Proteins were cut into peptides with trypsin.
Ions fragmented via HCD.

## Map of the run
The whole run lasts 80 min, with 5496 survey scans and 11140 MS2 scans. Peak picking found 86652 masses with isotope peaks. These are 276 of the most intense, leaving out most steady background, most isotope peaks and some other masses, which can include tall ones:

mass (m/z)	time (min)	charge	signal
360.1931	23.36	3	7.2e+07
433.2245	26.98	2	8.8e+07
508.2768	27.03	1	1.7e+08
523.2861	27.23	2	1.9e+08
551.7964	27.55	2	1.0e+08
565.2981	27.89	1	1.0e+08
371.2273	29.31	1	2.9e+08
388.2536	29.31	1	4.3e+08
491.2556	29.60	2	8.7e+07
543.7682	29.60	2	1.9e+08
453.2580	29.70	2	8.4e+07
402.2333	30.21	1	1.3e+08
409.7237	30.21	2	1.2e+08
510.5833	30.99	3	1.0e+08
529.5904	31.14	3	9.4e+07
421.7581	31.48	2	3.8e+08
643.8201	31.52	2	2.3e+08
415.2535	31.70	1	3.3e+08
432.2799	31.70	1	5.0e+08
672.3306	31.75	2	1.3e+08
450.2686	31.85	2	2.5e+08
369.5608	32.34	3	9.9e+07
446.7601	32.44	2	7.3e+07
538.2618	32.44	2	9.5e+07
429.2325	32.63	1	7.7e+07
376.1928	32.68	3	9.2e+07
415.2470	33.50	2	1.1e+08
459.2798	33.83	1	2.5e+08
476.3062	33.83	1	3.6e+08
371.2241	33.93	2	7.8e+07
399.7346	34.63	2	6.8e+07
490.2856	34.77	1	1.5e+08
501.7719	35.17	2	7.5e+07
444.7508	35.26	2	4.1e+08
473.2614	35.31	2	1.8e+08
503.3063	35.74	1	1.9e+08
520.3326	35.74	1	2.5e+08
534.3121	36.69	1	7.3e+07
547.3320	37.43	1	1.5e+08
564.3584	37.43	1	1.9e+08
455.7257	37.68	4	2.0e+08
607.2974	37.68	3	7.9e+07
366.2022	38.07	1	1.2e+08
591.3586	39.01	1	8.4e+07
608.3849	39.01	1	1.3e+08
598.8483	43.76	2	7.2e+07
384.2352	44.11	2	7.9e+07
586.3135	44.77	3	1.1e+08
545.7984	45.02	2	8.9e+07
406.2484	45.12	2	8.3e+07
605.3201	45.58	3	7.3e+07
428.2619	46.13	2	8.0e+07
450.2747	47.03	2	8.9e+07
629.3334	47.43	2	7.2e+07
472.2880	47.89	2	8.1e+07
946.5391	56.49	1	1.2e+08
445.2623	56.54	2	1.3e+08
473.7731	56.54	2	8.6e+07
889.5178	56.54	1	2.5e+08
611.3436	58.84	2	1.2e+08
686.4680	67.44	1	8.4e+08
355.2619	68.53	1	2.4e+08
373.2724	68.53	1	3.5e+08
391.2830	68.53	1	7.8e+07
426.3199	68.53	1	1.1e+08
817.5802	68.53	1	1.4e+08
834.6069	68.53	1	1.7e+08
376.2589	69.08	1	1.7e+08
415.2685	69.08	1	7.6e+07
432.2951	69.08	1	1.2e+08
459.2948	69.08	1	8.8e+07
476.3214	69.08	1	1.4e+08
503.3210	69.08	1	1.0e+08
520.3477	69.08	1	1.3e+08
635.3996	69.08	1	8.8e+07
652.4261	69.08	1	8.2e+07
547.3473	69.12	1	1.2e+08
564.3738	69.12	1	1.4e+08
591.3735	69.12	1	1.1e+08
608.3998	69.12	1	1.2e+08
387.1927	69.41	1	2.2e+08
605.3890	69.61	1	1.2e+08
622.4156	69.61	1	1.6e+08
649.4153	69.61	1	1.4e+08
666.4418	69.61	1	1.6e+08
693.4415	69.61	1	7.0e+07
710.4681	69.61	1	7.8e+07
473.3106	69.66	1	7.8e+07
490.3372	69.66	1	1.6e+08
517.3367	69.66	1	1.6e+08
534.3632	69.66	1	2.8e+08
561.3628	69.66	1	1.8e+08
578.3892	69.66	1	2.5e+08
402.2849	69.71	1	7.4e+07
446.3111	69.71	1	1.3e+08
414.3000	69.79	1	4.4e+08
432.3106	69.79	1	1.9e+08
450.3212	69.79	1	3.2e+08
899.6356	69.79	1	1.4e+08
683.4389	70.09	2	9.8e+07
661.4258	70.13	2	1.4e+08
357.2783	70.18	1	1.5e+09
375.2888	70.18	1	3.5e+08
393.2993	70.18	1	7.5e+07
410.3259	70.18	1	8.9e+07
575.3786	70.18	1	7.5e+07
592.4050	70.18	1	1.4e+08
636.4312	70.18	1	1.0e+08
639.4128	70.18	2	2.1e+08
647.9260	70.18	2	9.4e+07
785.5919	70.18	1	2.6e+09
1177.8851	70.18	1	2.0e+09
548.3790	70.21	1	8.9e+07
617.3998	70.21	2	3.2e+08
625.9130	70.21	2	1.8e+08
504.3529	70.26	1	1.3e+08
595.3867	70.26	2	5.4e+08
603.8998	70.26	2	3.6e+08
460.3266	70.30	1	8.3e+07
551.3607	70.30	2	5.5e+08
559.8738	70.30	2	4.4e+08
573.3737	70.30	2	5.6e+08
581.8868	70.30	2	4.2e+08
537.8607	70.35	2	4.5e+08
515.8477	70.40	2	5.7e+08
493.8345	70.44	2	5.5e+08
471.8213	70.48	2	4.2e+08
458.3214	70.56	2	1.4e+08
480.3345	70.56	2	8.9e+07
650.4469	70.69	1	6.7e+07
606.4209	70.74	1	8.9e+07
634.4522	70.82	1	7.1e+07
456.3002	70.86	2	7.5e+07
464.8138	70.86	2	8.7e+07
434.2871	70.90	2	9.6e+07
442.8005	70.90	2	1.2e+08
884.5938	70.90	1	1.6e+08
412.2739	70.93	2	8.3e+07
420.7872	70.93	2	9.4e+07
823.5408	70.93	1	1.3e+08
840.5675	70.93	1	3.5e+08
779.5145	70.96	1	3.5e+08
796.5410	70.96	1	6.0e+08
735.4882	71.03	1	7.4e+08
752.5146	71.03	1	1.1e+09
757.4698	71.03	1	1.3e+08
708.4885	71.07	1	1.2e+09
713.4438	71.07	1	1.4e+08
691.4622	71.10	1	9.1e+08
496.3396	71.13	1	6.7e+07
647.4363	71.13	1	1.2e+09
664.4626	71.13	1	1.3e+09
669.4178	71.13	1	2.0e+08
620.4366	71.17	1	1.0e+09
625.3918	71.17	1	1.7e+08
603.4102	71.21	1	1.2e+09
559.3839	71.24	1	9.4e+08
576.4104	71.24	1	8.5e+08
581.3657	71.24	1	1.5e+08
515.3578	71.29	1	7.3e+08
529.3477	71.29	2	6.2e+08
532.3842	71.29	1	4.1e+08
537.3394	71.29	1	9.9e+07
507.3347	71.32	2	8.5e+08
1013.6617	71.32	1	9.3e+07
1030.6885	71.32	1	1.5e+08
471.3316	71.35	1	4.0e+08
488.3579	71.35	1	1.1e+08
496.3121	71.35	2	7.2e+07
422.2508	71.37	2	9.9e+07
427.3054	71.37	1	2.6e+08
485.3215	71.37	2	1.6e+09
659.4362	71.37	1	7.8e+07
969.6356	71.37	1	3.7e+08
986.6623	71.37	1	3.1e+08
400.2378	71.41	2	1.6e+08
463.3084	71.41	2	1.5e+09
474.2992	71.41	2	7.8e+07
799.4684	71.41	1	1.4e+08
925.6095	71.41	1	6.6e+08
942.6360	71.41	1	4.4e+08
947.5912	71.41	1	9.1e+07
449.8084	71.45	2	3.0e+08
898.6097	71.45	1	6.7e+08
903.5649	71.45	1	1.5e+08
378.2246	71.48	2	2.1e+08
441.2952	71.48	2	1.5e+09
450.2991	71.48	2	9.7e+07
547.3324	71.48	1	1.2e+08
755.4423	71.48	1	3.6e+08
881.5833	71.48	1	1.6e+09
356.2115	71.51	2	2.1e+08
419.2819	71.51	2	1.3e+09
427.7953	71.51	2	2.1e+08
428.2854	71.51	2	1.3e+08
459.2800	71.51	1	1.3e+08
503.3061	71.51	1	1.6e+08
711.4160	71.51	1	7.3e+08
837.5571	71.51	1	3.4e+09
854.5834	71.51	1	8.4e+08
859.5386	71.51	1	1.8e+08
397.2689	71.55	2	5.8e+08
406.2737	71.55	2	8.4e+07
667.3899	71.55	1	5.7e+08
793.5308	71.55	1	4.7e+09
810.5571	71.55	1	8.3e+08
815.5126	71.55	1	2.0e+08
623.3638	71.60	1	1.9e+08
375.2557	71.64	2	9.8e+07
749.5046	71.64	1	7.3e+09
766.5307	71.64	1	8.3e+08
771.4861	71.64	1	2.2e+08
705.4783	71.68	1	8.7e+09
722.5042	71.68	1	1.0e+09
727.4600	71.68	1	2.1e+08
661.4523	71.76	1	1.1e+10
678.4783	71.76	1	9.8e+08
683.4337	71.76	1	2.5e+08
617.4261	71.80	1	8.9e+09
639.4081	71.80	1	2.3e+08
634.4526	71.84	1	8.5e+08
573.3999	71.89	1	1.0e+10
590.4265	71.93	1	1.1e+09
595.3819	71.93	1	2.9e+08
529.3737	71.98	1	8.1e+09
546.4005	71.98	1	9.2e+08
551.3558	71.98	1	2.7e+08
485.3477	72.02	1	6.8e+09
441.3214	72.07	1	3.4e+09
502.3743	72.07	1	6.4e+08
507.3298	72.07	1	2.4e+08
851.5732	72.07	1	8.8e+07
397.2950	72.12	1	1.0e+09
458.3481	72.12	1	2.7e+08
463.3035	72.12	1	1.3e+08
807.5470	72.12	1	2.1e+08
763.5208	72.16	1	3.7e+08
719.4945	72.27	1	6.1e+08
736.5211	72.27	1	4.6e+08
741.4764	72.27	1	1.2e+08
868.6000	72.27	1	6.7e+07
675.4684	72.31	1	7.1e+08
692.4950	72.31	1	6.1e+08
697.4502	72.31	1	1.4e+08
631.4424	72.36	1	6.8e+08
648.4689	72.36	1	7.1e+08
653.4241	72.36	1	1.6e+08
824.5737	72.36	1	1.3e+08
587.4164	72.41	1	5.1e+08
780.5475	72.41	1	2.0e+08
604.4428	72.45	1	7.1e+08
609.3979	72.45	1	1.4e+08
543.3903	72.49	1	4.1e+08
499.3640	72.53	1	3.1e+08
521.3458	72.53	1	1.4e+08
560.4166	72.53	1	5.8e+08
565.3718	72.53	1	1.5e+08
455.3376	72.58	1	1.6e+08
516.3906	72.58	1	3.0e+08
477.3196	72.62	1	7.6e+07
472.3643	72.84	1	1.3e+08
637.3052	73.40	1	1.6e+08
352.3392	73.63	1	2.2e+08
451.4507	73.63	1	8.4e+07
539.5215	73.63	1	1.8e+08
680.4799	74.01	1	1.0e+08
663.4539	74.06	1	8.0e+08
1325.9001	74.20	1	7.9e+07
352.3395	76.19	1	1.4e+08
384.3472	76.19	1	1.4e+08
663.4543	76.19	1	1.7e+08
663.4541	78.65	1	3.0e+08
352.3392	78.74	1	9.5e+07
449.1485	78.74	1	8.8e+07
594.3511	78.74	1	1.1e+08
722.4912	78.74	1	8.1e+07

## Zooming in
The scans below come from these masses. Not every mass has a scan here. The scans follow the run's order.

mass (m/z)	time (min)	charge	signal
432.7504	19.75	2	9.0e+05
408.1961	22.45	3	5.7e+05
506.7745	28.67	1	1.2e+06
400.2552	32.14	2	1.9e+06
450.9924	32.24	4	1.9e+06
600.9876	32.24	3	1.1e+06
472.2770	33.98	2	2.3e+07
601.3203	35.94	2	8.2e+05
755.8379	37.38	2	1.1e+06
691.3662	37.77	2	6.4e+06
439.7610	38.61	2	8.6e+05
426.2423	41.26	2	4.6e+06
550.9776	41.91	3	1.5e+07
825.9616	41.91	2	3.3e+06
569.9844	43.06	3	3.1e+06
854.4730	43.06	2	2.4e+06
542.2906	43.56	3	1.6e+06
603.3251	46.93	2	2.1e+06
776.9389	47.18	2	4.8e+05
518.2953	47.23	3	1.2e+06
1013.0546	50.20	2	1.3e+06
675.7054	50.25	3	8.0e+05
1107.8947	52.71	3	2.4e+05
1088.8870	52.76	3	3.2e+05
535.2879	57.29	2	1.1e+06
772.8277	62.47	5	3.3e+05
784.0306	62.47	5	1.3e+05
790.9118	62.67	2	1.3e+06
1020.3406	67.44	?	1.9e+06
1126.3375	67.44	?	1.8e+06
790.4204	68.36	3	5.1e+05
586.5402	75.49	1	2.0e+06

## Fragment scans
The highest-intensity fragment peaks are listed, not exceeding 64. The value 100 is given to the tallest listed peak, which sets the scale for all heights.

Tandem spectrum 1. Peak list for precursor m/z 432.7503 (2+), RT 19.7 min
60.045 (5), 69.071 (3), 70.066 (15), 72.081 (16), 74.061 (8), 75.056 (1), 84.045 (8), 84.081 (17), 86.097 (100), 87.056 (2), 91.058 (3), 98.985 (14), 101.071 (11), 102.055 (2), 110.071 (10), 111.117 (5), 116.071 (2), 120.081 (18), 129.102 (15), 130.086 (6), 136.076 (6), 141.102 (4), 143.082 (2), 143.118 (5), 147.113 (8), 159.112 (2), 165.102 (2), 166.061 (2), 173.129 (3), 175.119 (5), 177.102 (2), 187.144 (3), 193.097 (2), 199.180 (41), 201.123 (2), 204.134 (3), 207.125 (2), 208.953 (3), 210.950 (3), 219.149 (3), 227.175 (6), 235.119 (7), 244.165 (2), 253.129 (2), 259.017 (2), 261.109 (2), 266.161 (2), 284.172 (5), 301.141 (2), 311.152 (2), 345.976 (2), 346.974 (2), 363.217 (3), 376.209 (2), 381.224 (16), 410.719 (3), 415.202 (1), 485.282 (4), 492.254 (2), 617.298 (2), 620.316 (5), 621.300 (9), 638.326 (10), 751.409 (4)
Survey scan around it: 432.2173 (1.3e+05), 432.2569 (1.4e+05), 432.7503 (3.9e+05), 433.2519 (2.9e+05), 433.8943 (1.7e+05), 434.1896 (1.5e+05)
Top candidate: LIQEPHK (98%)
Fragment ions: 147.113 = y1 | 284.172 = y2 | 381.224 = y3 | 638.326 = y5 | 751.409 = y6 | 376.209 = y6(2+) | 227.175 = b2 | 129.102 = y1-H2O | 130.086 = y1-NH3 | 266.161 = y2-H2O | 363.217 = y3-H2O | 492.254 = y4-H2O | 620.316 = y5-H2O | 621.300 = y5-NH3 | 311.152 = y5-NH3(2+) | 199.180 = a2 | 207.125 = internal PH-CO | 235.119 = internal PH | 70.066 = Imm-P | 84.045 = Imm-E-H2O | 84.081 = Imm-K-NH3 | 86.097 = Imm-L/I | 101.071 = Imm-Q | 102.055 = Imm-E | 110.071 = Imm-H

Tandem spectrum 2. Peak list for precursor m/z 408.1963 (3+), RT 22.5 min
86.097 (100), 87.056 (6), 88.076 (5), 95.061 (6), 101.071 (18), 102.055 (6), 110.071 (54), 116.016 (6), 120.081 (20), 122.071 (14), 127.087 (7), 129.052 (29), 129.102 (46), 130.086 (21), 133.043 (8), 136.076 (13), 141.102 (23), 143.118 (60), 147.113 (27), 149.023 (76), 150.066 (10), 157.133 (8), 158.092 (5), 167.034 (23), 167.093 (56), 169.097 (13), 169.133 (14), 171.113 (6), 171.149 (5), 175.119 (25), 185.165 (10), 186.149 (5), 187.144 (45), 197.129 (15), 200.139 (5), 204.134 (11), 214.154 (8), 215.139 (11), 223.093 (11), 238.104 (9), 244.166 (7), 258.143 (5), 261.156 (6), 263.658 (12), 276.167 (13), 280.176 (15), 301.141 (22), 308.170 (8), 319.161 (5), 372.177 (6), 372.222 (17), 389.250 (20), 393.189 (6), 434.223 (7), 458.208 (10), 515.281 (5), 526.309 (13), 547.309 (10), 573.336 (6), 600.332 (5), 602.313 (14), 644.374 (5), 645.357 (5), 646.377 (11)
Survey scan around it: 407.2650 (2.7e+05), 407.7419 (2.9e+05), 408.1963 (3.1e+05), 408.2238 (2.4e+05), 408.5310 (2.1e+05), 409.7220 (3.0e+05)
Top candidate: [+57.0215]-HIGDGC[+57.0215]HLTR (45%); H[+57.0215]IGDGC[+57.0215]HLTR (20%)
Same sequence; the site is what is uncertain.
Fragment ions (first sequence): 175.119 = y1 | 276.167 = y2 | 389.250 = y3 | 526.309 = y4 | 263.658 = y4(2+) | 458.208 = y8(2+) | 308.170 = b2 | 158.092 = y1-NH3 | 372.222 = y3-NH3 | 167.093 = a1 | 280.176 = a2 | 86.097 = Imm-L/I | 110.071 = Imm-H | 133.043 = Imm-C(cam)

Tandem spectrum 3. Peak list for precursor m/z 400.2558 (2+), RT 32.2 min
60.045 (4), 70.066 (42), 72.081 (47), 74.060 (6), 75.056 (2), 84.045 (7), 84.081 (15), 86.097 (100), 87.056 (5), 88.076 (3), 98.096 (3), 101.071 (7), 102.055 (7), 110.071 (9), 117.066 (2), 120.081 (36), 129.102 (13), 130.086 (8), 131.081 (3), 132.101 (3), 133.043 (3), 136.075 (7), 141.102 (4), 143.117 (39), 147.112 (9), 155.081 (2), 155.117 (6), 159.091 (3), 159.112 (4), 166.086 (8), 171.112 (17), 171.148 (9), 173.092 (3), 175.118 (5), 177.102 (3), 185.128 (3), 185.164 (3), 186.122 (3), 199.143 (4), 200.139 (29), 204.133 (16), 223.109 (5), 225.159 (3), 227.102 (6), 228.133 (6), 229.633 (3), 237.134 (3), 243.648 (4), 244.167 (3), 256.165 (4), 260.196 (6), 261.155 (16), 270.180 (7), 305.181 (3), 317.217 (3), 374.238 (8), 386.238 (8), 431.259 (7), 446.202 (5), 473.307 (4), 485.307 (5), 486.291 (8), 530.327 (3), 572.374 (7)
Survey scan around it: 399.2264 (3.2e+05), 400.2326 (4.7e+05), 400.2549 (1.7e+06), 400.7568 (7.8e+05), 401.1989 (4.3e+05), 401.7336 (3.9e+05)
Top candidate: AVVVNIGK (90%)
Fragment ions: 147.112 = y1 | 204.133 = y2 | 317.217 = y3 | 431.259 = y4 | 530.327 = y5 | 171.112 = b2 | 270.180 = b3 | 129.102 = y1-H2O | 130.086 = y1-NH3 | 186.122 = y2-H2O | 143.117 = a2 | 171.148 = internal VV-CO | 199.143 = internal VV | 200.139 = internal NI-CO | 228.133 = internal NI | 72.081 = Imm-V | 84.081 = Imm-K-NH3 | 86.097 = Imm-L/I | 87.056 = Imm-N

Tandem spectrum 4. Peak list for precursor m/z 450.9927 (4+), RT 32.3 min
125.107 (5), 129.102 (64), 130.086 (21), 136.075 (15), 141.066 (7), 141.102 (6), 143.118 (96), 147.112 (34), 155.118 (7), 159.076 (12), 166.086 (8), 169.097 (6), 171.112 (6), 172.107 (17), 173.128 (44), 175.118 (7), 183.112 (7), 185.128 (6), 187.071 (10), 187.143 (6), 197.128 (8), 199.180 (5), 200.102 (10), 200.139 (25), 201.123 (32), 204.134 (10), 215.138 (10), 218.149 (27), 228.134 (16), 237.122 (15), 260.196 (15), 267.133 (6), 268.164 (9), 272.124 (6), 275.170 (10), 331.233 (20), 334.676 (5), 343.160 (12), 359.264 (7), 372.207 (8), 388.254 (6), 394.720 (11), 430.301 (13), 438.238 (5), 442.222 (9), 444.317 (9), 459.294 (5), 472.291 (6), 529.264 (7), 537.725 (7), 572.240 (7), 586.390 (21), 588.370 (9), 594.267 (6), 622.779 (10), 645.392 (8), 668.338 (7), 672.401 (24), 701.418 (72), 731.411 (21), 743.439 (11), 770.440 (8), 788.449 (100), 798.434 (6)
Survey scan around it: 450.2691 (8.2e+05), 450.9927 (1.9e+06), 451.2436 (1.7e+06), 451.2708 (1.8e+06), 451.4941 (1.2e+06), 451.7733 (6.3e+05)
Top candidate: [+57.0215]-LGETYKDHENIIIAK (85%)
Fragment ions: 147.112 = y1 | 218.149 = y2 | 331.233 = y3 | 444.317 = y4 | 171.112 = b1 | 228.134 = b2 | 622.779 = b10(2+) | 129.102 = y1-H2O | 130.086 = y1-NH3 | 201.123 = y2-NH3 | 143.118 = a1 | 200.139 = a2 | 136.075 = Imm-Y

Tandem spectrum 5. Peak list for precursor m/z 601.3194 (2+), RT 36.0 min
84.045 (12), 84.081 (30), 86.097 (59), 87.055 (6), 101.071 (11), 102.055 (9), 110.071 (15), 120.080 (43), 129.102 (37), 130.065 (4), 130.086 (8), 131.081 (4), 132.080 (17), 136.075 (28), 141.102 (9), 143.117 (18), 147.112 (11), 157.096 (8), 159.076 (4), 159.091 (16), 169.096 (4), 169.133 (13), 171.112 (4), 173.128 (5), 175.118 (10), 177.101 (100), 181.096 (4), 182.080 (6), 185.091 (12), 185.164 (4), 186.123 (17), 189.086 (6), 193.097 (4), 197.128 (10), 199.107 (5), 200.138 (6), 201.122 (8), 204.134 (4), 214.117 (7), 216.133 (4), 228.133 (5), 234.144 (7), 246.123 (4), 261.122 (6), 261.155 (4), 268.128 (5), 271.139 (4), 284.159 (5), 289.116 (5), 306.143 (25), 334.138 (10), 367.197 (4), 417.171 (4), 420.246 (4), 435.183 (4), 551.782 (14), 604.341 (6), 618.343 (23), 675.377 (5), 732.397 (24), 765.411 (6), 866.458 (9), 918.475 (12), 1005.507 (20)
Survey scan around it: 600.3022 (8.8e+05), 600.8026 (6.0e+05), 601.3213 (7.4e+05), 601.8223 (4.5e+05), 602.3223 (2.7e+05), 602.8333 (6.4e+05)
Top candidate: VPSWGATVTGAR (99%)
Fragment ions: 175.118 = y1 | 604.341 = y6 | 675.377 = y7 | 732.397 = y8 | 918.475 = y9 | 1005.507 = y10 | 551.782 = y11(2+) | 197.128 = b2 | 284.159 = b3 | 169.133 = a2 | 159.091 = Imm-W

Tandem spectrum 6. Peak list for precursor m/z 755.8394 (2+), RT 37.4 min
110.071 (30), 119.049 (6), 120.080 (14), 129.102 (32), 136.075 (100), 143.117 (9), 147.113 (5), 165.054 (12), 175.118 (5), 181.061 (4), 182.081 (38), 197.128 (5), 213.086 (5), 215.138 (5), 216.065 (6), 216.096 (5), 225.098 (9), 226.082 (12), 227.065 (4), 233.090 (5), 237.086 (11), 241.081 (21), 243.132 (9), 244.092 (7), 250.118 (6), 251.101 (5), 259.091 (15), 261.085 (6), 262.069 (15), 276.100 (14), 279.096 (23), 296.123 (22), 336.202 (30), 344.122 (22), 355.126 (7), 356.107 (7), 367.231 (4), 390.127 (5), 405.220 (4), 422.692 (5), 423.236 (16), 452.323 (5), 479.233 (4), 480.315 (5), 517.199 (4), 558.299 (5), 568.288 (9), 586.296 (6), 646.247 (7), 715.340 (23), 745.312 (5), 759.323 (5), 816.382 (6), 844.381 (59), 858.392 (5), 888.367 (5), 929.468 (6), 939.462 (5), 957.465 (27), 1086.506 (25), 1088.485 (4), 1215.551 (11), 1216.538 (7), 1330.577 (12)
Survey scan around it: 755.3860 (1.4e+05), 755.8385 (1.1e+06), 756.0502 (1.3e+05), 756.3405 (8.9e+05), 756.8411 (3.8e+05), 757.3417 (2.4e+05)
Top candidate: VVHSYEELEENY (99%)
Fragment ions: 182.081 = y1 | 296.123 = y2 | 336.202 = b3 | 423.236 = b4 | 586.296 = b5 | 715.340 = b6 | 844.381 = b7 | 422.692 = b7(2+) | 957.465 = b8 | 479.233 = b8(2+) | 1086.506 = b9 | 1215.551 = b10 | 279.096 = y2-NH3 | 405.220 = b4-H2O | 568.288 = b5-H2O | 939.462 = b8-H2O | 558.299 = a5 | 816.382 = a7 | 929.468 = a8 | 215.138 = internal EL-CO | 216.096 = internal EN-CO | 225.098 = internal HS | 226.082 = internal EN-H2O | 233.090 = internal SY-H2O | 241.081 = internal EE-H2O | 243.132 = internal EL | 244.092 = internal EN | 251.101 = internal SY | 259.091 = internal EE | 517.199 = internal HSYE | 110.071 = Imm-H | 136.075 = Imm-Y

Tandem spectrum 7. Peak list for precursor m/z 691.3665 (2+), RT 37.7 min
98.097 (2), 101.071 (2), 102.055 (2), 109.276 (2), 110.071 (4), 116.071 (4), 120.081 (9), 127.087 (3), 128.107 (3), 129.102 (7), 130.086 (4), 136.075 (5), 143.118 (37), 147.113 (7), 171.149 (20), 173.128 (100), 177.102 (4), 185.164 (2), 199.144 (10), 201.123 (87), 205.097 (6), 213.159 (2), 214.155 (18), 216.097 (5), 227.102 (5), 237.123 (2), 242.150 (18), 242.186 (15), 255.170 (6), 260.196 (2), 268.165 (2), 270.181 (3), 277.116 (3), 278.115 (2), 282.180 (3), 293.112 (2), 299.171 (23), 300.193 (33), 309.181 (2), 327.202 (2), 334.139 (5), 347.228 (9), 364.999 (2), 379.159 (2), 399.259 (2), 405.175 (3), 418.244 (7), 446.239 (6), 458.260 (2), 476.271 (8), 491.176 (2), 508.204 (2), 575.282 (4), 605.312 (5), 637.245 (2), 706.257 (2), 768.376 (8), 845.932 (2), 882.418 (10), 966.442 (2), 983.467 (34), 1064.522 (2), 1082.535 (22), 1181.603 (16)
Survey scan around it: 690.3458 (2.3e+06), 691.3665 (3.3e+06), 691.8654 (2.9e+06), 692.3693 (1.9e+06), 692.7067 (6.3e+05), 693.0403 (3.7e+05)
Top candidate: SIVVTNYEESIK (99%)
Fragment ions: 147.113 = y1 | 260.196 = y2 | 347.228 = y3 | 476.271 = y4 | 605.312 = y5 | 768.376 = y6 | 882.418 = y7 | 983.467 = y8 | 1082.535 = y9 | 1181.603 = y10 | 201.123 = b2 | 300.193 = b3 | 399.259 = b4 | 129.102 = y1-H2O | 130.086 = y1-NH3 | 242.186 = y2-H2O | 458.260 = y4-H2O | 966.442 = y8-NH3 | 1064.522 = y9-H2O | 282.180 = b3-H2O | 173.128 = a2 | 171.149 = internal VV-CO | 185.164 = internal IV-CO | 199.144 = internal VV | 213.159 = internal IV | 216.097 = internal TN | 278.115 = internal NY | 293.112 = internal YE | 379.159 = internal TNY | 508.204 = internal TNYE | 102.055 = Imm-E | 136.075 = Imm-Y

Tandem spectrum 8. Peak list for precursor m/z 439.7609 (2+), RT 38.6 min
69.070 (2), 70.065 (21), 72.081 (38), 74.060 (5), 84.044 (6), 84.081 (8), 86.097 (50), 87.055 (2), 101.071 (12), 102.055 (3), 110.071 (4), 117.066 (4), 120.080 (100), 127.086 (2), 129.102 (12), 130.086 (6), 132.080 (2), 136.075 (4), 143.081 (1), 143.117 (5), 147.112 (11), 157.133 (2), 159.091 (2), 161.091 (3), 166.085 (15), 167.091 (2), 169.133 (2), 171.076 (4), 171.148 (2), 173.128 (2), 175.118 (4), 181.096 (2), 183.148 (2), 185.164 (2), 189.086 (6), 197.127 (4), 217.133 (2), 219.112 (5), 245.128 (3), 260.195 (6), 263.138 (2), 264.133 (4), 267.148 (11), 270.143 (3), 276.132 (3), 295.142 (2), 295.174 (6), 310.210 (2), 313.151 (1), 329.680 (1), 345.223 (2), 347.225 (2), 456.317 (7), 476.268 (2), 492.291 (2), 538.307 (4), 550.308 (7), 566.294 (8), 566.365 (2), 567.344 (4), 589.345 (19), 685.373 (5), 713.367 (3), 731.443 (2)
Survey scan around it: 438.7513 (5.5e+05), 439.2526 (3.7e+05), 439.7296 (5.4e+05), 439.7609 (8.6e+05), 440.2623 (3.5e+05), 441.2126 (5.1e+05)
Top candidate: FFQPVLK (75%)
Fragment ions: 147.112 = y1 | 260.195 = y2 | 456.317 = y4 | 731.443 = y6 | 295.142 = b2 | 129.102 = y1-H2O | 130.086 = y1-NH3 | 567.344 = y5-NH3 | 267.148 = a2 | 169.133 = internal PV-CO | 197.127 = internal PV | 276.132 = internal FQ | 310.210 = internal PVL | 70.065 = Imm-P | 72.081 = Imm-V | 84.044 = Imm-Q-NH3 | 84.081 = Imm-K-NH3 | 86.097 = Imm-L/I | 101.071 = Imm-Q | 120.080 = Imm-F

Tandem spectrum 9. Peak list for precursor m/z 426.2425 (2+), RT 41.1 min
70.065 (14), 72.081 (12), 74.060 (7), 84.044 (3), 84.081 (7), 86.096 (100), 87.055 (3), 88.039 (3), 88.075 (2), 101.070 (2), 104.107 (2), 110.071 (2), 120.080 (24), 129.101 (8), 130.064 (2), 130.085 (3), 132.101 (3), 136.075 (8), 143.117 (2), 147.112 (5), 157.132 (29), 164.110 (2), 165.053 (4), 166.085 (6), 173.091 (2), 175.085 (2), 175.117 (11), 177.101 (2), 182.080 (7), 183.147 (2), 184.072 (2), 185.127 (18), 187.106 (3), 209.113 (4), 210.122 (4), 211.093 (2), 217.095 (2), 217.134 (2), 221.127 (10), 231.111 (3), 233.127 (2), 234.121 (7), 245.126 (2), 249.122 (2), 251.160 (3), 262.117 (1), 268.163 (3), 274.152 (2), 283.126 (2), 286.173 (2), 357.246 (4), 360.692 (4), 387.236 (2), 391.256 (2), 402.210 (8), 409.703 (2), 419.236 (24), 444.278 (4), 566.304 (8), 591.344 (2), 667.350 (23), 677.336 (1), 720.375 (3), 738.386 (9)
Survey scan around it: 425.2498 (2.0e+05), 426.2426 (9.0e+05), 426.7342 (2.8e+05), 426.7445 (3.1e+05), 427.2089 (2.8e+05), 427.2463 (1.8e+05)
Top candidate: LATFPFR (95%)
Fragment ions: 175.117 = y1 | 419.236 = y3 | 566.304 = y4 | 667.350 = y5 | 738.386 = y6 | 185.127 = b2 | 286.173 = b3 | 402.210 = y3-NH3 | 720.375 = y6-H2O | 360.692 = y6-H2O(2+) | 268.163 = b3-H2O | 157.132 = a2 | 173.091 = internal AT | 217.134 = internal FP-CO | 221.127 = internal TF-CO | 231.111 = internal TF-H2O | 245.126 = internal FP | 249.122 = internal TF | 70.065 = Imm-P | 74.060 = Imm-T | 86.096 = Imm-L/I | 120.080 = Imm-F

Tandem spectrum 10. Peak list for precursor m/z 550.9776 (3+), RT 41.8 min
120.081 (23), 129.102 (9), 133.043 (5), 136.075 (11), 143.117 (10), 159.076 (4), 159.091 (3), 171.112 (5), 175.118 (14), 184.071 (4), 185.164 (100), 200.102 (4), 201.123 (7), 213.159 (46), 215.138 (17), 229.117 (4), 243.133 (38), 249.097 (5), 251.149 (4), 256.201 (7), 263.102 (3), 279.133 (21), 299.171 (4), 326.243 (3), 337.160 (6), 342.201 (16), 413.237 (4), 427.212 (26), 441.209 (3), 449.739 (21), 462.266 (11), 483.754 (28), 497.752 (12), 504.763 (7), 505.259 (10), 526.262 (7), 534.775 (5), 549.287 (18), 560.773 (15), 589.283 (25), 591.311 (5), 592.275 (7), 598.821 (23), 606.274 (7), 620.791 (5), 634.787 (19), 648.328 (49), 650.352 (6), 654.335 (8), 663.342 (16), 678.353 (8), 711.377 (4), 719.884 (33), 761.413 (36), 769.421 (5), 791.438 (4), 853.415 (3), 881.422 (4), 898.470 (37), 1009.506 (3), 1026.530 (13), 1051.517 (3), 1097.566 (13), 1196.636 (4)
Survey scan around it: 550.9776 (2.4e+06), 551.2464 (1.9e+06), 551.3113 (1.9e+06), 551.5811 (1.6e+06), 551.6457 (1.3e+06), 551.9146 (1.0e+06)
Top candidate: LVLEVAQHLGESTVR (99%)
Fragment ions: 175.118 = y1 | 462.266 = y4 | 591.311 = y5 | 648.328 = y6 | 761.413 = y7 | 898.470 = y8 | 449.739 = y8(2+) | 1026.530 = y9 | 1097.566 = y10 | 549.287 = y10(2+) | 1196.636 = y11 | 598.821 = y11(2+) | 663.342 = y12(2+) | 719.884 = y13(2+) | 769.421 = y14(2+) | 213.159 = b2 | 326.243 = b3 | 1009.506 = y9-NH3 | 504.763 = y9-H2O(2+) | 505.259 = y9-NH3(2+) | 654.335 = y12-H2O(2+) | 711.377 = y13-NH3(2+) | 185.164 = a2 | 143.117 = internal VA-CO | 171.112 = internal VA | 200.102 = internal AQ | 201.123 = internal TV | 215.138 = internal LE-CO | 229.117 = internal EV | 243.133 = internal LE | 251.149 = internal HL | 299.171 = internal VAQ | 337.160 = internal AQH | 342.201 = internal VLE | 413.237 = internal LEVA

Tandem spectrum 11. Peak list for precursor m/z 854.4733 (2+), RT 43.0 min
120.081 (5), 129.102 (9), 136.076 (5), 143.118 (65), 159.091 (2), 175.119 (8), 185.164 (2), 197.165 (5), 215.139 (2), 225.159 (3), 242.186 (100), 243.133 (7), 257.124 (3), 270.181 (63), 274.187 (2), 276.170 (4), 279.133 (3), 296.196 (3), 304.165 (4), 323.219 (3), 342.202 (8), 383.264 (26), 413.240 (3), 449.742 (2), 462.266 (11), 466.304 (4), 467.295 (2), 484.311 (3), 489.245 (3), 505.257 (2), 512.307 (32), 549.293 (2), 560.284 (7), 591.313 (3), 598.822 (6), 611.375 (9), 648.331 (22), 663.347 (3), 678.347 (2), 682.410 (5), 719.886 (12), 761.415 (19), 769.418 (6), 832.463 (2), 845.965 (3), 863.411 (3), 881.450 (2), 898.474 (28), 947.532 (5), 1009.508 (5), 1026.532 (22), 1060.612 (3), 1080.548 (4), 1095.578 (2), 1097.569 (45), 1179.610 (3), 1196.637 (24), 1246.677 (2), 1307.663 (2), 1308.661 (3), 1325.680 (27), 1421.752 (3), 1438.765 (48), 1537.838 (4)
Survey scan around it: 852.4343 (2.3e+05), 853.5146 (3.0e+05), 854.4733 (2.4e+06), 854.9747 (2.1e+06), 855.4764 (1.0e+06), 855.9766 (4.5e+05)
Relative to scan 10, the neutral mass is about 57.02 Da heavier. Shared peaks include that scan's y9, y10, y10(2+), y11, y11(2+), y12(2+), y13(2+) and y14(2+). Shifted by that mass: scan 10's b2 to 270.181, b3 to 383.264.
Top candidate: [+57.0215]-LVLEVAQHLGESTVR (85%)
Fragment ions: 175.119 = y1 | 274.187 = y2 | 462.266 = y4 | 591.313 = y5 | 648.331 = y6 | 761.415 = y7 | 898.474 = y8 | 449.742 = y8(2+) | 1026.532 = y9 | 1097.569 = y10 | 549.293 = y10(2+) | 1196.637 = y11 | 598.822 = y11(2+) | 1325.680 = y12 | 663.347 = y12(2+) | 1438.765 = y13 | 719.886 = y13(2+) | 1537.838 = y14 | 769.418 = y14(2+) | 270.181 = b2 | 383.264 = b3 | 512.307 = b4 | 611.375 = b5 | 682.410 = b6 | 947.532 = b8 | 1060.612 = b9 | 1246.677 = b11 | 881.450 = y8-NH3 | 1009.508 = y9-NH3 | 505.257 = y9-NH3(2+) | 1080.548 = y10-NH3 | 1179.610 = y11-NH3 | 1307.663 = y12-H2O | 1308.661 = y12-NH3 | 143.118 = a1 | 242.186 = a2 | 484.311 = a4 | 845.965 = prec-NH3(2+) | 215.139 = internal LE-CO | 243.133 = internal LE | 342.202 = internal VLE | 413.240 = internal LEVA

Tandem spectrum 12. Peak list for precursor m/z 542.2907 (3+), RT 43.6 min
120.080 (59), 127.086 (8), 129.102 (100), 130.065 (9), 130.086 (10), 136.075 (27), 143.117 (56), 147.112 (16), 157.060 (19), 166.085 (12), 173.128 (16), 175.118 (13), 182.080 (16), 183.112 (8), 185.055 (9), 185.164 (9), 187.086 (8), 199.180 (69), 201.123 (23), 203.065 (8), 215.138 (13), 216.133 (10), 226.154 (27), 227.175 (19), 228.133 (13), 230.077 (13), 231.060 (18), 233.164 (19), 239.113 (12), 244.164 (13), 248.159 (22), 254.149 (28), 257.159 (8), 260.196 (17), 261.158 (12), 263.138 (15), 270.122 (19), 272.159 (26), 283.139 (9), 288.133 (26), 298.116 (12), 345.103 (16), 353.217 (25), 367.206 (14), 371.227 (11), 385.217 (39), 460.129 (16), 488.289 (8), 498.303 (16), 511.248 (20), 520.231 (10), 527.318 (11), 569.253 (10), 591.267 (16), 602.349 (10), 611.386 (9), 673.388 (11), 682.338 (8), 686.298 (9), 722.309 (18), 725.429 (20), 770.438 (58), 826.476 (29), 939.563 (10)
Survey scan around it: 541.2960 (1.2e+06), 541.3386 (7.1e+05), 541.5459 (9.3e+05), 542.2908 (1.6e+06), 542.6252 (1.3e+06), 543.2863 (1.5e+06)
Top candidate: ILDDGGDLTNLIHTK (99%)
Fragment ions: 147.112 = y1 | 248.159 = y2 | 385.217 = y3 | 498.303 = y4 | 611.386 = y5 | 725.429 = y6 | 826.476 = y7 | 939.563 = y8 | 227.175 = b2 | 686.298 = b7 | 129.102 = y1-H2O | 130.086 = y1-NH3 | 367.206 = y3-H2O | 199.180 = a2 | 230.077 = internal DGG | 345.103 = internal DDGG

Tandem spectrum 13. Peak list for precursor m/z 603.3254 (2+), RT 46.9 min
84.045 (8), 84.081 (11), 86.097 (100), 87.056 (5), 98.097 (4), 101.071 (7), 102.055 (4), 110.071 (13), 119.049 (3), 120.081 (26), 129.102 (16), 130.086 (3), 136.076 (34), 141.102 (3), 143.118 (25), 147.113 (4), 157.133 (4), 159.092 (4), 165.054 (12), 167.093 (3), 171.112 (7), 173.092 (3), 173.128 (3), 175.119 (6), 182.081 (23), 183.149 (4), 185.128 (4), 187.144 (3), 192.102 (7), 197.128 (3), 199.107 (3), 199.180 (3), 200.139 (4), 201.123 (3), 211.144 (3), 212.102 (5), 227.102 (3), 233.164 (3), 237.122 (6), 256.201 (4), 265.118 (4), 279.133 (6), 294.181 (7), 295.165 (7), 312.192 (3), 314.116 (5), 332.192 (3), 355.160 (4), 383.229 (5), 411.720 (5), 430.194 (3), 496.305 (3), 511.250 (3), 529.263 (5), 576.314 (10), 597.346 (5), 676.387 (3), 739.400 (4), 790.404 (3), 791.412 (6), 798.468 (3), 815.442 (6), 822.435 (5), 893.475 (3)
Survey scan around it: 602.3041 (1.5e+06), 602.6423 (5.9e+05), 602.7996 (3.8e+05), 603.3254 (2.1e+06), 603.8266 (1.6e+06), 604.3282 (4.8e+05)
Top candidate: VAEQTPLTALY (80%)
Fragment ions: 182.081 = y1 | 295.165 = y2 | 171.112 = b2 | 529.263 = b5 | 739.400 = b7 | 511.250 = b5-H2O | 822.435 = b8-H2O | 893.475 = b9-H2O | 143.118 = a2 | 157.133 = internal AL-CO | 173.092 = internal TA | 183.149 = internal PL-CO | 185.128 = internal AL | 199.107 = internal TP | 211.144 = internal PL | 294.181 = internal TPL-H2O | 312.192 = internal TPL | 383.229 = internal PLTA | 430.194 = internal AEQT | 84.045 = Imm-E-H2O | 86.097 = Imm-L/I | 101.071 = Imm-Q | 102.055 = Imm-E | 136.076 = Imm-Y

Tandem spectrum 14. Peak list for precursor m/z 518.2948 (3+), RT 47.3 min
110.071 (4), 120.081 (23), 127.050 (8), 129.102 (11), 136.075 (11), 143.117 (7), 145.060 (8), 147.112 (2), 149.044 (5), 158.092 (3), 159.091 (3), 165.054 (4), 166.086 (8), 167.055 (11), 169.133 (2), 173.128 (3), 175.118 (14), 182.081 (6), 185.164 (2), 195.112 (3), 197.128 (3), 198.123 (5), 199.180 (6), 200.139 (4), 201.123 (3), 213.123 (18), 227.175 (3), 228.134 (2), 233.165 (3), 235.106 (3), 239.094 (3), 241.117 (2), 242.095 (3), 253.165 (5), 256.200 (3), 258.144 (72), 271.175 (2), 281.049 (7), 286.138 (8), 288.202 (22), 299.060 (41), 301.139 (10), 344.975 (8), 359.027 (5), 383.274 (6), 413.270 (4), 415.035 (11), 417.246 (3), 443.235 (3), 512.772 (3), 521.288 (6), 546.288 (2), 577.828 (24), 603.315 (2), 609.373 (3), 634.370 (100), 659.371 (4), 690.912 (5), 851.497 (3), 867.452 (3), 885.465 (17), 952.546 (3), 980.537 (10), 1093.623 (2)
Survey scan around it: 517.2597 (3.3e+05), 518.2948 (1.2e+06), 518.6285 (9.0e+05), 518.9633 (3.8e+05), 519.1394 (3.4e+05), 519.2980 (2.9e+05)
Top candidate: [+57.0215]-DILLRPELEELR (85%)
Fragment ions: 175.118 = y1 | 288.202 = y2 | 417.246 = y3 | 546.288 = y4 | 659.371 = y5 | 885.465 = y7 | 443.235 = y7(2+) | 521.288 = y8(2+) | 577.828 = y9(2+) | 634.370 = y10(2+) | 690.912 = y11(2+) | 286.138 = b2 | 158.092 = y1-NH3 | 271.175 = y2-NH3 | 867.452 = y7-H2O | 512.772 = y8-NH3(2+) | 145.060 = a1 | 258.144 = a2 | 199.180 = internal IL-CO | 227.175 = internal IL | 383.274 = internal LLR

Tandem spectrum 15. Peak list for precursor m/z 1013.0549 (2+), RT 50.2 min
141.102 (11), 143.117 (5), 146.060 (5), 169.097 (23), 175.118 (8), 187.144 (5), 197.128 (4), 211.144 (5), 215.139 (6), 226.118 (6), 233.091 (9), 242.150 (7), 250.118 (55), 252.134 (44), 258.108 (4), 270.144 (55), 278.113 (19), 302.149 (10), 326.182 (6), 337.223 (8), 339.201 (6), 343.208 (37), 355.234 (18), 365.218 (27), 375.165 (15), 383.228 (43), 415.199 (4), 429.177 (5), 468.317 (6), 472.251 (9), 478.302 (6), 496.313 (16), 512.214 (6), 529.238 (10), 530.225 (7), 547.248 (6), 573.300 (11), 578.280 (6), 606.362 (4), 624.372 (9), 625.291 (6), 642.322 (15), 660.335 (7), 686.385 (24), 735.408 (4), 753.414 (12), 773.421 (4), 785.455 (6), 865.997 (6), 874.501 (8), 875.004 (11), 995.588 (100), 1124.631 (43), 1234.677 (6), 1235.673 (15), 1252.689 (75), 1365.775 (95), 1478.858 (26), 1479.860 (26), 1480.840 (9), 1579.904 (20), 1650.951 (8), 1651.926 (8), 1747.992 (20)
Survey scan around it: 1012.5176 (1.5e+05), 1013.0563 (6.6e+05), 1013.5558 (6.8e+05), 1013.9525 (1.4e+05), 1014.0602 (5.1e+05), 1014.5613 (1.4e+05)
Top candidate: NYPATIIQEPLVLTEPAR (99%)
Fragment ions: 175.118 = y1 | 343.208 = y3 | 472.251 = y4 | 573.300 = y5 | 686.385 = y6 | 785.455 = y7 | 995.588 = y9 | 1124.631 = y10 | 1252.689 = y11 | 1365.775 = y12 | 1478.858 = y13 | 1579.904 = y14 | 1650.951 = y15 | 1747.992 = y16 | 874.501 = y16(2+) | 278.113 = b2 | 375.165 = b3 | 547.248 = b5 | 660.335 = b6 | 773.421 = b7 | 326.182 = y3-NH3 | 1234.677 = y11-H2O | 1235.673 = y11-NH3 | 865.997 = y16-NH3(2+) | 429.177 = b4-NH3 | 529.238 = b5-H2O | 530.225 = b5-NH3 | 642.322 = b6-H2O | 250.118 = a2 | 141.102 = internal PA-CO | 169.097 = internal PA | 187.144 = internal TI-CO | 197.128 = internal TI-H2O | 211.144 = internal PL | 215.139 = internal TI | 242.150 = internal IQ | 252.134 = internal PAT-H2O | 258.108 = internal QE | 270.144 = internal PAT | 355.234 = internal IIQ | 383.228 = internal PATI | 496.313 = internal PATII | 624.372 = internal PATIIQ | 875.004 = y16(2+)+i | 1479.860 = y13+i

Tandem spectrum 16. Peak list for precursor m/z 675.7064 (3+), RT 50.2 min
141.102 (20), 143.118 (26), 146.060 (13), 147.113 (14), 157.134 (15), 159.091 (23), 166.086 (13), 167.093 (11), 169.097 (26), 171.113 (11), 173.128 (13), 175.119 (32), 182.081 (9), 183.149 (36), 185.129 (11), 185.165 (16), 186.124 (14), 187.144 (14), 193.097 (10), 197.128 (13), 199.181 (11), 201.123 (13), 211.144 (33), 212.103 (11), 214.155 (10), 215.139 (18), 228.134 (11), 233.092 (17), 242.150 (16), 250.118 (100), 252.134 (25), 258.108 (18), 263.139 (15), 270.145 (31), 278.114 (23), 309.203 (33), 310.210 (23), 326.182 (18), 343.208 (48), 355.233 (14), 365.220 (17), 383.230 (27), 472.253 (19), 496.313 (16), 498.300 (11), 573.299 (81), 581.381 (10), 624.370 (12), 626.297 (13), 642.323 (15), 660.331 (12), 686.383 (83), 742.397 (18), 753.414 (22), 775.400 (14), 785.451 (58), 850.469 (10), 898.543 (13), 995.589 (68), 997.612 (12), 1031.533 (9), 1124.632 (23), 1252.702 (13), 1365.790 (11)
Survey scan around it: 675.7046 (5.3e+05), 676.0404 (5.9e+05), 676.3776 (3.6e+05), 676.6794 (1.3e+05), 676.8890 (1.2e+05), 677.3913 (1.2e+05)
The same neutral mass as scan 15, at another charge and at about the same time. The peaks in common include that scan's y4, y5, y6, y7, y9, y10, y11 and y12.
Top candidate: NYPATIIQEPLVLTEPAR (99%)
Fragment ions: 175.119 = y1 | 343.208 = y3 | 472.253 = y4 | 573.299 = y5 | 686.383 = y6 | 785.451 = y7 | 898.543 = y8 | 995.589 = y9 | 498.300 = y9(2+) | 1124.632 = y10 | 1252.702 = y11 | 1365.790 = y12 | 278.114 = b2 | 660.331 = b6 | 326.182 = y3-NH3 | 642.323 = b6-H2O | 250.118 = a2 | 141.102 = internal PA-CO | 169.097 = internal PA | 183.149 = internal PL-CO | 187.144 = internal TI-CO | 197.128 = internal TI-H2O | 211.144 = internal PL | 214.155 = internal IQ-CO | 215.139 = internal TI | 242.150 = internal IQ | 252.134 = internal PAT-H2O | 258.108 = internal QE | 270.145 = internal PAT | 310.210 = internal PLV | 355.233 = internal IIQ | 383.230 = internal PATI | 496.313 = internal PATII | 624.370 = internal PATIIQ

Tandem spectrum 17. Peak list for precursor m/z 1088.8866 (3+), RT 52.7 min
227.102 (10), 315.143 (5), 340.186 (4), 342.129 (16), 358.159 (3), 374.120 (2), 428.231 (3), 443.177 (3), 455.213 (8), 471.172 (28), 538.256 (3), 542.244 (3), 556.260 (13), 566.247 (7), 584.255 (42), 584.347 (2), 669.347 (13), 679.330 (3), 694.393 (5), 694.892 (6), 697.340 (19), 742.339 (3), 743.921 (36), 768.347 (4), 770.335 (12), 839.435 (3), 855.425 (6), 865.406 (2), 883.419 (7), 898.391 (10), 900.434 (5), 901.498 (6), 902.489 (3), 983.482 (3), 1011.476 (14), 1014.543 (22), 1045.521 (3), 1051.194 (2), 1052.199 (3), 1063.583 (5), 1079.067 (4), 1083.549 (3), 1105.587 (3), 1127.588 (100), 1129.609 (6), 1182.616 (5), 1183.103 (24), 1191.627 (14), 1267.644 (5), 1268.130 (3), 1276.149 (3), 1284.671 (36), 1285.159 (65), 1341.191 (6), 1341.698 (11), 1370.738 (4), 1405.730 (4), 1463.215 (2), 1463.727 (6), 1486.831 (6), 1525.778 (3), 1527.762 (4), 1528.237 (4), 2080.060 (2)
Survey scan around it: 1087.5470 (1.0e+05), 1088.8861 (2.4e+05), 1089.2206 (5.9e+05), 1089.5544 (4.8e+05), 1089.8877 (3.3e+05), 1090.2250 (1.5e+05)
Top candidate: IPEDEIWQPEPESLDVPARPITSTFLER (90%)
Fragment ions: 1063.583 = y9 | 694.393 = y12(2+) | 1486.831 = y13 | 743.921 = y13(2+) | 901.498 = y16(2+) | 1014.543 = y18(2+) | 1079.067 = y19(2+) | 1127.588 = y20(2+) | 1191.627 = y21(2+) | 1284.671 = y22(2+) | 1341.191 = y23(2+) | 1405.730 = y24(2+) | 1463.215 = y25(2+) | 1527.762 = y26(2+) | 1051.194 = y27(3+) | 340.186 = b3 | 455.213 = b4 | 584.255 = b5 | 697.340 = b6 | 883.419 = b7 | 1011.476 = b8 | 1370.738 = y12-NH3 | 1182.616 = y21-H2O(2+) | 1183.103 = y21-NH3(2+) | 1276.149 = y22-NH3(2+) | 566.247 = b5-H2O | 679.330 = b6-H2O | 865.406 = b7-H2O | 556.260 = a5 | 669.347 = a6 | 855.425 = a7 | 983.482 = a8 | 227.102 = internal PE | 315.143 = internal WQ | 342.129 = internal PED | 358.159 = internal DEI | 374.120 = internal EDE | 428.231 = internal IWQ | 443.177 = internal EPES | 471.172 = internal PEDE | 542.244 = internal PESLD | 770.335 = internal PEDEIW | 694.892 = y12(2+)+i | 1341.698 = y23(2+)+i | 1463.727 = y25(2+)+i

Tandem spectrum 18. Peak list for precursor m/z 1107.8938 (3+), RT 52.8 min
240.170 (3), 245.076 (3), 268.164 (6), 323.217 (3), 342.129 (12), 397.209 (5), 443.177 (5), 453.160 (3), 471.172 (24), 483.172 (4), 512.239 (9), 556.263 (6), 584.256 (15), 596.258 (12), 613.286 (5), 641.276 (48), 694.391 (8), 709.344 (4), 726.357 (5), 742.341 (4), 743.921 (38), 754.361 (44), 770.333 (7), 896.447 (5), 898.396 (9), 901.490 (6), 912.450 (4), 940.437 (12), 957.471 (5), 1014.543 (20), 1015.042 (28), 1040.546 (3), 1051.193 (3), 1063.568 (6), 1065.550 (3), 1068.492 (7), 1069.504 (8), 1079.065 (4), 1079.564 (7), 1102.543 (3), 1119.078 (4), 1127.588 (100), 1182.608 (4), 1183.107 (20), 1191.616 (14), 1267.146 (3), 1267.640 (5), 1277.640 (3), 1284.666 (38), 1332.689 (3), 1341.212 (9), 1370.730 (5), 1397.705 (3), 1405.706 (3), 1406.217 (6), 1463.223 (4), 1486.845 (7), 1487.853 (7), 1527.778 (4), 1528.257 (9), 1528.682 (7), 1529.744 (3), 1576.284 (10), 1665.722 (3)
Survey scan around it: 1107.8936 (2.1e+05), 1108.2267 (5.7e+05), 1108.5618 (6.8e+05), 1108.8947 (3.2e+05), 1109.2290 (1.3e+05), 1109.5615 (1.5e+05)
Against scan 17, the neutral mass is about 57.02 Da heavier. Recurring here: that scan's y20(2+), y21(2+), y22(2+), y23(2+), y24(2+), y25(2+), y26(2+) and y27(3+). Shifted by that mass: that scan's b3 to 397.209, b4 to 512.239, b5 to 641.276, b6 to 754.361, b7 to 940.437.
Top candidate: [+57.0215]-IPEDEIWQPEPESLDVPARPITSTFLER (90%)
Fragment ions: 1063.568 = y9 | 694.391 = y12(2+) | 1486.845 = y13 | 743.921 = y13(2+) | 901.490 = y16(2+) | 1014.543 = y18(2+) | 1079.065 = y19(2+) | 1127.588 = y20(2+) | 1191.616 = y21(2+) | 1284.666 = y22(2+) | 1341.212 = y23(2+) | 1405.706 = y24(2+) | 1463.223 = y25(2+) | 1527.778 = y26(2+) | 1576.284 = y27(2+) | 1051.193 = y27(3+) | 268.164 = b2 | 397.209 = b3 | 512.239 = b4 | 641.276 = b5 | 754.361 = b6 | 940.437 = b7 | 1068.492 = b8 | 1370.730 = y12-NH3 | 1119.078 = y20-NH3(2+) | 1182.608 = y21-H2O(2+) | 1183.107 = y21-NH3(2+) | 1332.689 = y23-NH3(2+) | 240.170 = a2 | 613.286 = a5 | 912.450 = a7 | 245.076 = internal ED | 342.129 = internal PED | 443.177 = internal EPES | 471.172 = internal PEDE | 584.256 = internal PEDEI | 770.333 = internal PEDEIW | 1015.042 = y18(2+)+i | 1069.504 = b8+i | 1079.564 = y19(2+)+i | 1406.217 = y24(2+)+i | 1487.853 = y13+i

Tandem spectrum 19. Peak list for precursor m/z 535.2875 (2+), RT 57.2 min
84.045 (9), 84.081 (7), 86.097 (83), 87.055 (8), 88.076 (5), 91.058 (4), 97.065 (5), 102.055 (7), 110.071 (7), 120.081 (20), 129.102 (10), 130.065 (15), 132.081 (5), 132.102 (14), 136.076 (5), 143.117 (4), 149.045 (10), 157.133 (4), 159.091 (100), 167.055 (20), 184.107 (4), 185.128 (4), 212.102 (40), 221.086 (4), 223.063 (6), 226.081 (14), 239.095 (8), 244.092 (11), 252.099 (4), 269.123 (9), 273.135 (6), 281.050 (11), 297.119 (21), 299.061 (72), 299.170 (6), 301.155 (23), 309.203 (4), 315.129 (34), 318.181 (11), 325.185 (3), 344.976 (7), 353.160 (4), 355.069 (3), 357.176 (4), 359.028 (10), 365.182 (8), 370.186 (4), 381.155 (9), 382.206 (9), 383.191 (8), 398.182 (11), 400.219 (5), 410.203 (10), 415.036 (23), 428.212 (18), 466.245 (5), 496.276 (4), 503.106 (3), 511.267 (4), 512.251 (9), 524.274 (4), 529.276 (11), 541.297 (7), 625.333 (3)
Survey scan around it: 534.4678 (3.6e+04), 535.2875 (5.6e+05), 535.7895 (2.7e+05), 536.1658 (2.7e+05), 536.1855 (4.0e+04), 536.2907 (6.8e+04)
Top candidate: ENALLPNWL (99%)
Fragment ions: 132.102 = y1 | 318.181 = y2 | 529.276 = y4 | 244.092 = b2 | 315.129 = b3 | 428.212 = b4 | 541.297 = b5 | 511.267 = y4-H2O | 512.251 = y4-NH3 | 625.333 = y5-NH3 | 226.081 = b2-H2O | 297.119 = b3-H2O | 410.203 = b4-H2O | 524.274 = b5-NH3 | 102.055 = a1 | 400.219 = a4 | 157.133 = internal AL-CO | 184.107 = internal PN-CO | 185.128 = internal AL | 212.102 = internal PN | 299.170 = internal NAL | 325.185 = internal LPN | 398.182 = internal PNW | 84.045 = Imm-E-H2O | 86.097 = Imm-L/I | 87.055 = Imm-N | 159.091 = Imm-W

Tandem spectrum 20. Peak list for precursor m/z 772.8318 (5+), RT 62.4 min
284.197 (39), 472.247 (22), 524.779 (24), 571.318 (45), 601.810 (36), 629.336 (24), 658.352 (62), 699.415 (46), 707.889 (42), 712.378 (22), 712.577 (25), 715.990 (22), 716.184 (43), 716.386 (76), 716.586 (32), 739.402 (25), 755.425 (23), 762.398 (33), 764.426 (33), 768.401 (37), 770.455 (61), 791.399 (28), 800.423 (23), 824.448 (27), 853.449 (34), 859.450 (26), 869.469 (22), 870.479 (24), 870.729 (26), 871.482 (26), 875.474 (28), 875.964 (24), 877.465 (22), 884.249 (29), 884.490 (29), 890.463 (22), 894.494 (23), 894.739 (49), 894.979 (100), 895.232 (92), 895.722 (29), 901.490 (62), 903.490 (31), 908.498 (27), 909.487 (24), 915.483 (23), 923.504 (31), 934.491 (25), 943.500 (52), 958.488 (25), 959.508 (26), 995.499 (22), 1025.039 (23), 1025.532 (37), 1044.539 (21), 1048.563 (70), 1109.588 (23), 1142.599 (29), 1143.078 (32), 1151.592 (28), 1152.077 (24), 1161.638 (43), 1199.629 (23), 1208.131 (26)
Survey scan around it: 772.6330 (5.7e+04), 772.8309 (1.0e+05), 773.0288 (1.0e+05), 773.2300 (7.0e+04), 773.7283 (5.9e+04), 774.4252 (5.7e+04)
Top candidate: AVLPAVC[+57.0215]FNRPFLIVIYHTSAQSILFMAKVNNPK via the M+1 peak (85%); AVLPAVC[+57.0215]FN[+0.9840]RPFLIVIYHTSAQSILFMAKVNNPK (5%)
A deamidated peptide is hard to tell from a heavier isotope of the unmodified one.
Fragment ions (first sequence): 472.247 = y4 | 571.318 = y5 | 699.415 = y6 | 770.455 = y7 | 901.490 = y8 | 1048.563 = y9 | 524.779 = y9(2+) | 1161.638 = y10 | 824.448 = y15(2+) | 943.500 = y17(2+) | 629.336 = y17(3+) | 1025.039 = y18(2+) | 715.990 = y31(5+) | 284.197 = b3 | 934.491 = y17-H2O(2+) | 716.184 = y31(5+)+i | 716.386 = y31(5+)+2i | 716.586 = y31(5+)+3i | 1025.532 = y18(2+)+i

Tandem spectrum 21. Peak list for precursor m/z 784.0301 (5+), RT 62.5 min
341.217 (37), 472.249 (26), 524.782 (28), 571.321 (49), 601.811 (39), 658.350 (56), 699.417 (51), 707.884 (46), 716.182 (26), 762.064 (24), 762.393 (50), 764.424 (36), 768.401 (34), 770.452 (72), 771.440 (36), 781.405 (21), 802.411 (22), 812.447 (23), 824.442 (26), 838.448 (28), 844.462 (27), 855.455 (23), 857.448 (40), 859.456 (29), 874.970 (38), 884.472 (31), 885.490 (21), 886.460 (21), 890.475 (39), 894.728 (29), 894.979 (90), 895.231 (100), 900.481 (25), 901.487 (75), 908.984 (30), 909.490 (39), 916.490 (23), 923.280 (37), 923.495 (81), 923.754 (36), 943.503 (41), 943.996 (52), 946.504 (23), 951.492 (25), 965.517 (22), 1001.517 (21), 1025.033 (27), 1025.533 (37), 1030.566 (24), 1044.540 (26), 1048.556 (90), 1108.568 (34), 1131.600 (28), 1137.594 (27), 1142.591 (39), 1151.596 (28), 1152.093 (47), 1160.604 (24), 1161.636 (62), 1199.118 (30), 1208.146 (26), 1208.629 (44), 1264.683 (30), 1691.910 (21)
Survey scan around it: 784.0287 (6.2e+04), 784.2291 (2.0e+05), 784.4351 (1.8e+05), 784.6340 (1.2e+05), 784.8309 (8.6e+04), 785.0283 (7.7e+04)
Top candidate: [+57.0215]-AVLPAVC[+57.0215]FNRPFLIVIYHTSAQSILFMAKVNNPK (35%)
Fragment ions: 472.249 = y4 | 571.321 = y5 | 699.417 = y6 | 770.452 = y7 | 901.487 = y8 | 1048.556 = y9 | 524.782 = y9(2+) | 1161.636 = y10 | 824.442 = y15(2+) | 874.970 = y16(2+) | 943.503 = y17(2+) | 1025.033 = y18(2+) | 341.217 = b3 | 768.401 = b7 | 884.472 = y8-NH3 | 1264.683 = b11-H2O | 943.996 = y17(2+)+i | 1025.533 = y18(2+)+i

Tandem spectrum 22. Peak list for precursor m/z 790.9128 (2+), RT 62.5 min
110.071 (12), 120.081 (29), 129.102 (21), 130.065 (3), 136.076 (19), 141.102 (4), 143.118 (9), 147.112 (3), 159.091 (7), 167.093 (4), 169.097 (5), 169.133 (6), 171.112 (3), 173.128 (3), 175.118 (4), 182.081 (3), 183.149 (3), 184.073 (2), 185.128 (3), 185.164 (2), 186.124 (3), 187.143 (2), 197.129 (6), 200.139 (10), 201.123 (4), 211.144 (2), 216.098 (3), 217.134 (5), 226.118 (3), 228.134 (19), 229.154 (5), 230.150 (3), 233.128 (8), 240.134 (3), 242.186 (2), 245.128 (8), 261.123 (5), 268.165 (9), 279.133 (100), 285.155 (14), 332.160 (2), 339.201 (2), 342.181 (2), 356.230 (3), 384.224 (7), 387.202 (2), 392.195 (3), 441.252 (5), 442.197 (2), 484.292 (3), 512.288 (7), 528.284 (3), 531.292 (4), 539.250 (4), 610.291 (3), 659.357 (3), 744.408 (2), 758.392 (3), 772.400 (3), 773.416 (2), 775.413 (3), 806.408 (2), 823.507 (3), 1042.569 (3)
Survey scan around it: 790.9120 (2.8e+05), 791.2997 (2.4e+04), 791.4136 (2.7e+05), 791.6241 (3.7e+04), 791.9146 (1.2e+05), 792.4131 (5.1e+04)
Top candidate: NLGVFPFPVAPYPY (99%)
Fragment ions: 182.081 = y1 | 279.133 = y2 | 442.197 = y3 | 539.250 = y4 | 610.291 = y5 | 806.408 = y7 | 228.134 = b2 | 285.155 = b3 | 384.224 = b4 | 531.292 = b5 | 775.413 = b7 | 1042.569 = b10 | 261.123 = y2-H2O | 758.392 = b7-NH3 | 200.139 = a2 | 356.230 = a4 | 141.102 = internal AP-CO | 143.118 = internal LG-CO | 169.097 = internal AP | 169.133 = internal PV-CO | 171.112 = internal LG | 197.129 = internal PV | 217.134 = internal FP-CO | 245.128 = internal FP | 268.165 = internal PVA | 332.160 = internal APY | 342.181 = internal PFP | 392.195 = internal FPF | 441.252 = internal PFPV | 512.288 = internal PFPVA | 528.284 = internal PVAPY | 120.081 = Imm-F | 136.076 = Imm-Y

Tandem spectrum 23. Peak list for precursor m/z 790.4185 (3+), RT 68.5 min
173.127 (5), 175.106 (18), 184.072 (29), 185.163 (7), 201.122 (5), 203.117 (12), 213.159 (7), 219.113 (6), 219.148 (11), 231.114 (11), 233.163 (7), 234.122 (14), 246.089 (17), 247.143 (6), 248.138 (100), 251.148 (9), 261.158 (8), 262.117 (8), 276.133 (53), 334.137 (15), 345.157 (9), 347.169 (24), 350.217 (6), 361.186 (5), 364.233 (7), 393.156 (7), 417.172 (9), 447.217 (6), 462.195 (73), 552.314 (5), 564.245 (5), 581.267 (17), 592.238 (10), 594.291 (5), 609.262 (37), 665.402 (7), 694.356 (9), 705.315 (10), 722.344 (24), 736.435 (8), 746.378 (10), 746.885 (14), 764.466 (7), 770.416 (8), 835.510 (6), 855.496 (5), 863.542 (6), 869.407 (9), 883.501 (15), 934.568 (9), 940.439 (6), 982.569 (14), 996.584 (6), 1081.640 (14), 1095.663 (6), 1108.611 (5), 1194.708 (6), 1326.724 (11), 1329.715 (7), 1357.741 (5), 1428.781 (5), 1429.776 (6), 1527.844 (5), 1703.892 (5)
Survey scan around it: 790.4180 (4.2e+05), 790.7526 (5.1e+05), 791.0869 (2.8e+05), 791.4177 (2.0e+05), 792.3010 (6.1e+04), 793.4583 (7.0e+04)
Top candidate: [+57.0215]-AFADFLFASTILHLVVMNFVG (75%)
Fragment ions: 175.106 = y2 | 1429.776 = y13 | 276.133 = b2 | 347.169 = b3 | 462.195 = b4 | 609.262 = b5 | 722.344 = b6 | 869.407 = b7 | 940.439 = b8 | 746.378 = b13(2+) | 1703.892 = b15 | 248.138 = a2 | 581.267 = a5 | 185.163 = internal LV-CO | 203.117 = internal VM-CO | 213.159 = internal LV | 219.113 = internal FA | 219.148 = internal FV-CO | 231.114 = internal VM | 233.163 = internal FL-CO | 234.122 = internal NF-CO | 246.089 = internal MN | 247.143 = internal FV | 251.148 = internal LH | 261.158 = internal FL | 262.117 = internal NF | 334.137 = internal FAD | 345.157 = internal VMN | 350.217 = internal HLV | 361.186 = internal NFV | 364.233 = internal ILH | 393.156 = internal MNF | 447.217 = internal ADFL | 746.885 = b13(2+)+i

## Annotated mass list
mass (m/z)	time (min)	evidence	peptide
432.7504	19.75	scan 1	LIQEPHK
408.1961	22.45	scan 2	[+57.0215]-HIGDGC[+57.0215]HLTR (only a guess)
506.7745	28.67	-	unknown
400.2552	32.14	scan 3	AVVVNIGK
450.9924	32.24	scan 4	[+57.0215]-LGETYKDHENIIIAK
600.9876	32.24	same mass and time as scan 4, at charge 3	[+57.0215]-LGETYKDHENIIIAK
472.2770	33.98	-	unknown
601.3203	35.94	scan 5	VPSWGATVTGAR
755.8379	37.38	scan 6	VVHSYEELEENY
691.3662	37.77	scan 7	SIVVTNYEESIK
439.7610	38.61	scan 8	FFQPVLK (uncertain)
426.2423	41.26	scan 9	LATFPFR
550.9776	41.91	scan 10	LVLEVAQHLGESTVR
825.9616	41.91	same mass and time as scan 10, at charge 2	LVLEVAQHLGESTVR
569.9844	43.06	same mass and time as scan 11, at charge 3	[+57.0215]-LVLEVAQHLGESTVR
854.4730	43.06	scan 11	[+57.0215]-LVLEVAQHLGESTVR
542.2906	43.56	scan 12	ILDDGGDLTNLIHTK
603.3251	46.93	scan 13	VAEQTPLTALY (uncertain)
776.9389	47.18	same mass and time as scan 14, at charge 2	[+57.0215]-DILLRPELEELR
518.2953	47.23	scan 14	[+57.0215]-DILLRPELEELR
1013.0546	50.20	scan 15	NYPATIIQEPLVLTEPAR
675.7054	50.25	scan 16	NYPATIIQEPLVLTEPAR
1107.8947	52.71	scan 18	[+57.0215]-IPEDEIWQPEPESLDVPARPITSTFLER
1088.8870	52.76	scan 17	IPEDEIWQPEPESLDVPARPITSTFLER
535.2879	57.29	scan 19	ENALLPNWL
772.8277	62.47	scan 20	AVLPAVC[+57.0215]FNRPFLIVIYHTSAQSILFMAKVNNPK via the M+1 peak
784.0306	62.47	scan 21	[+57.0215]-AVLPAVC[+57.0215]FNRPFLIVIYHTSAQSILFMAKVNNPK (only a guess)
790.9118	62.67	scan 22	NLGVFPFPVAPYPY
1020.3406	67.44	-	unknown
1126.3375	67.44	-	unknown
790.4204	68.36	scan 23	[+57.0215]-AFADFLFASTILHLVVMNFVG (uncertain)
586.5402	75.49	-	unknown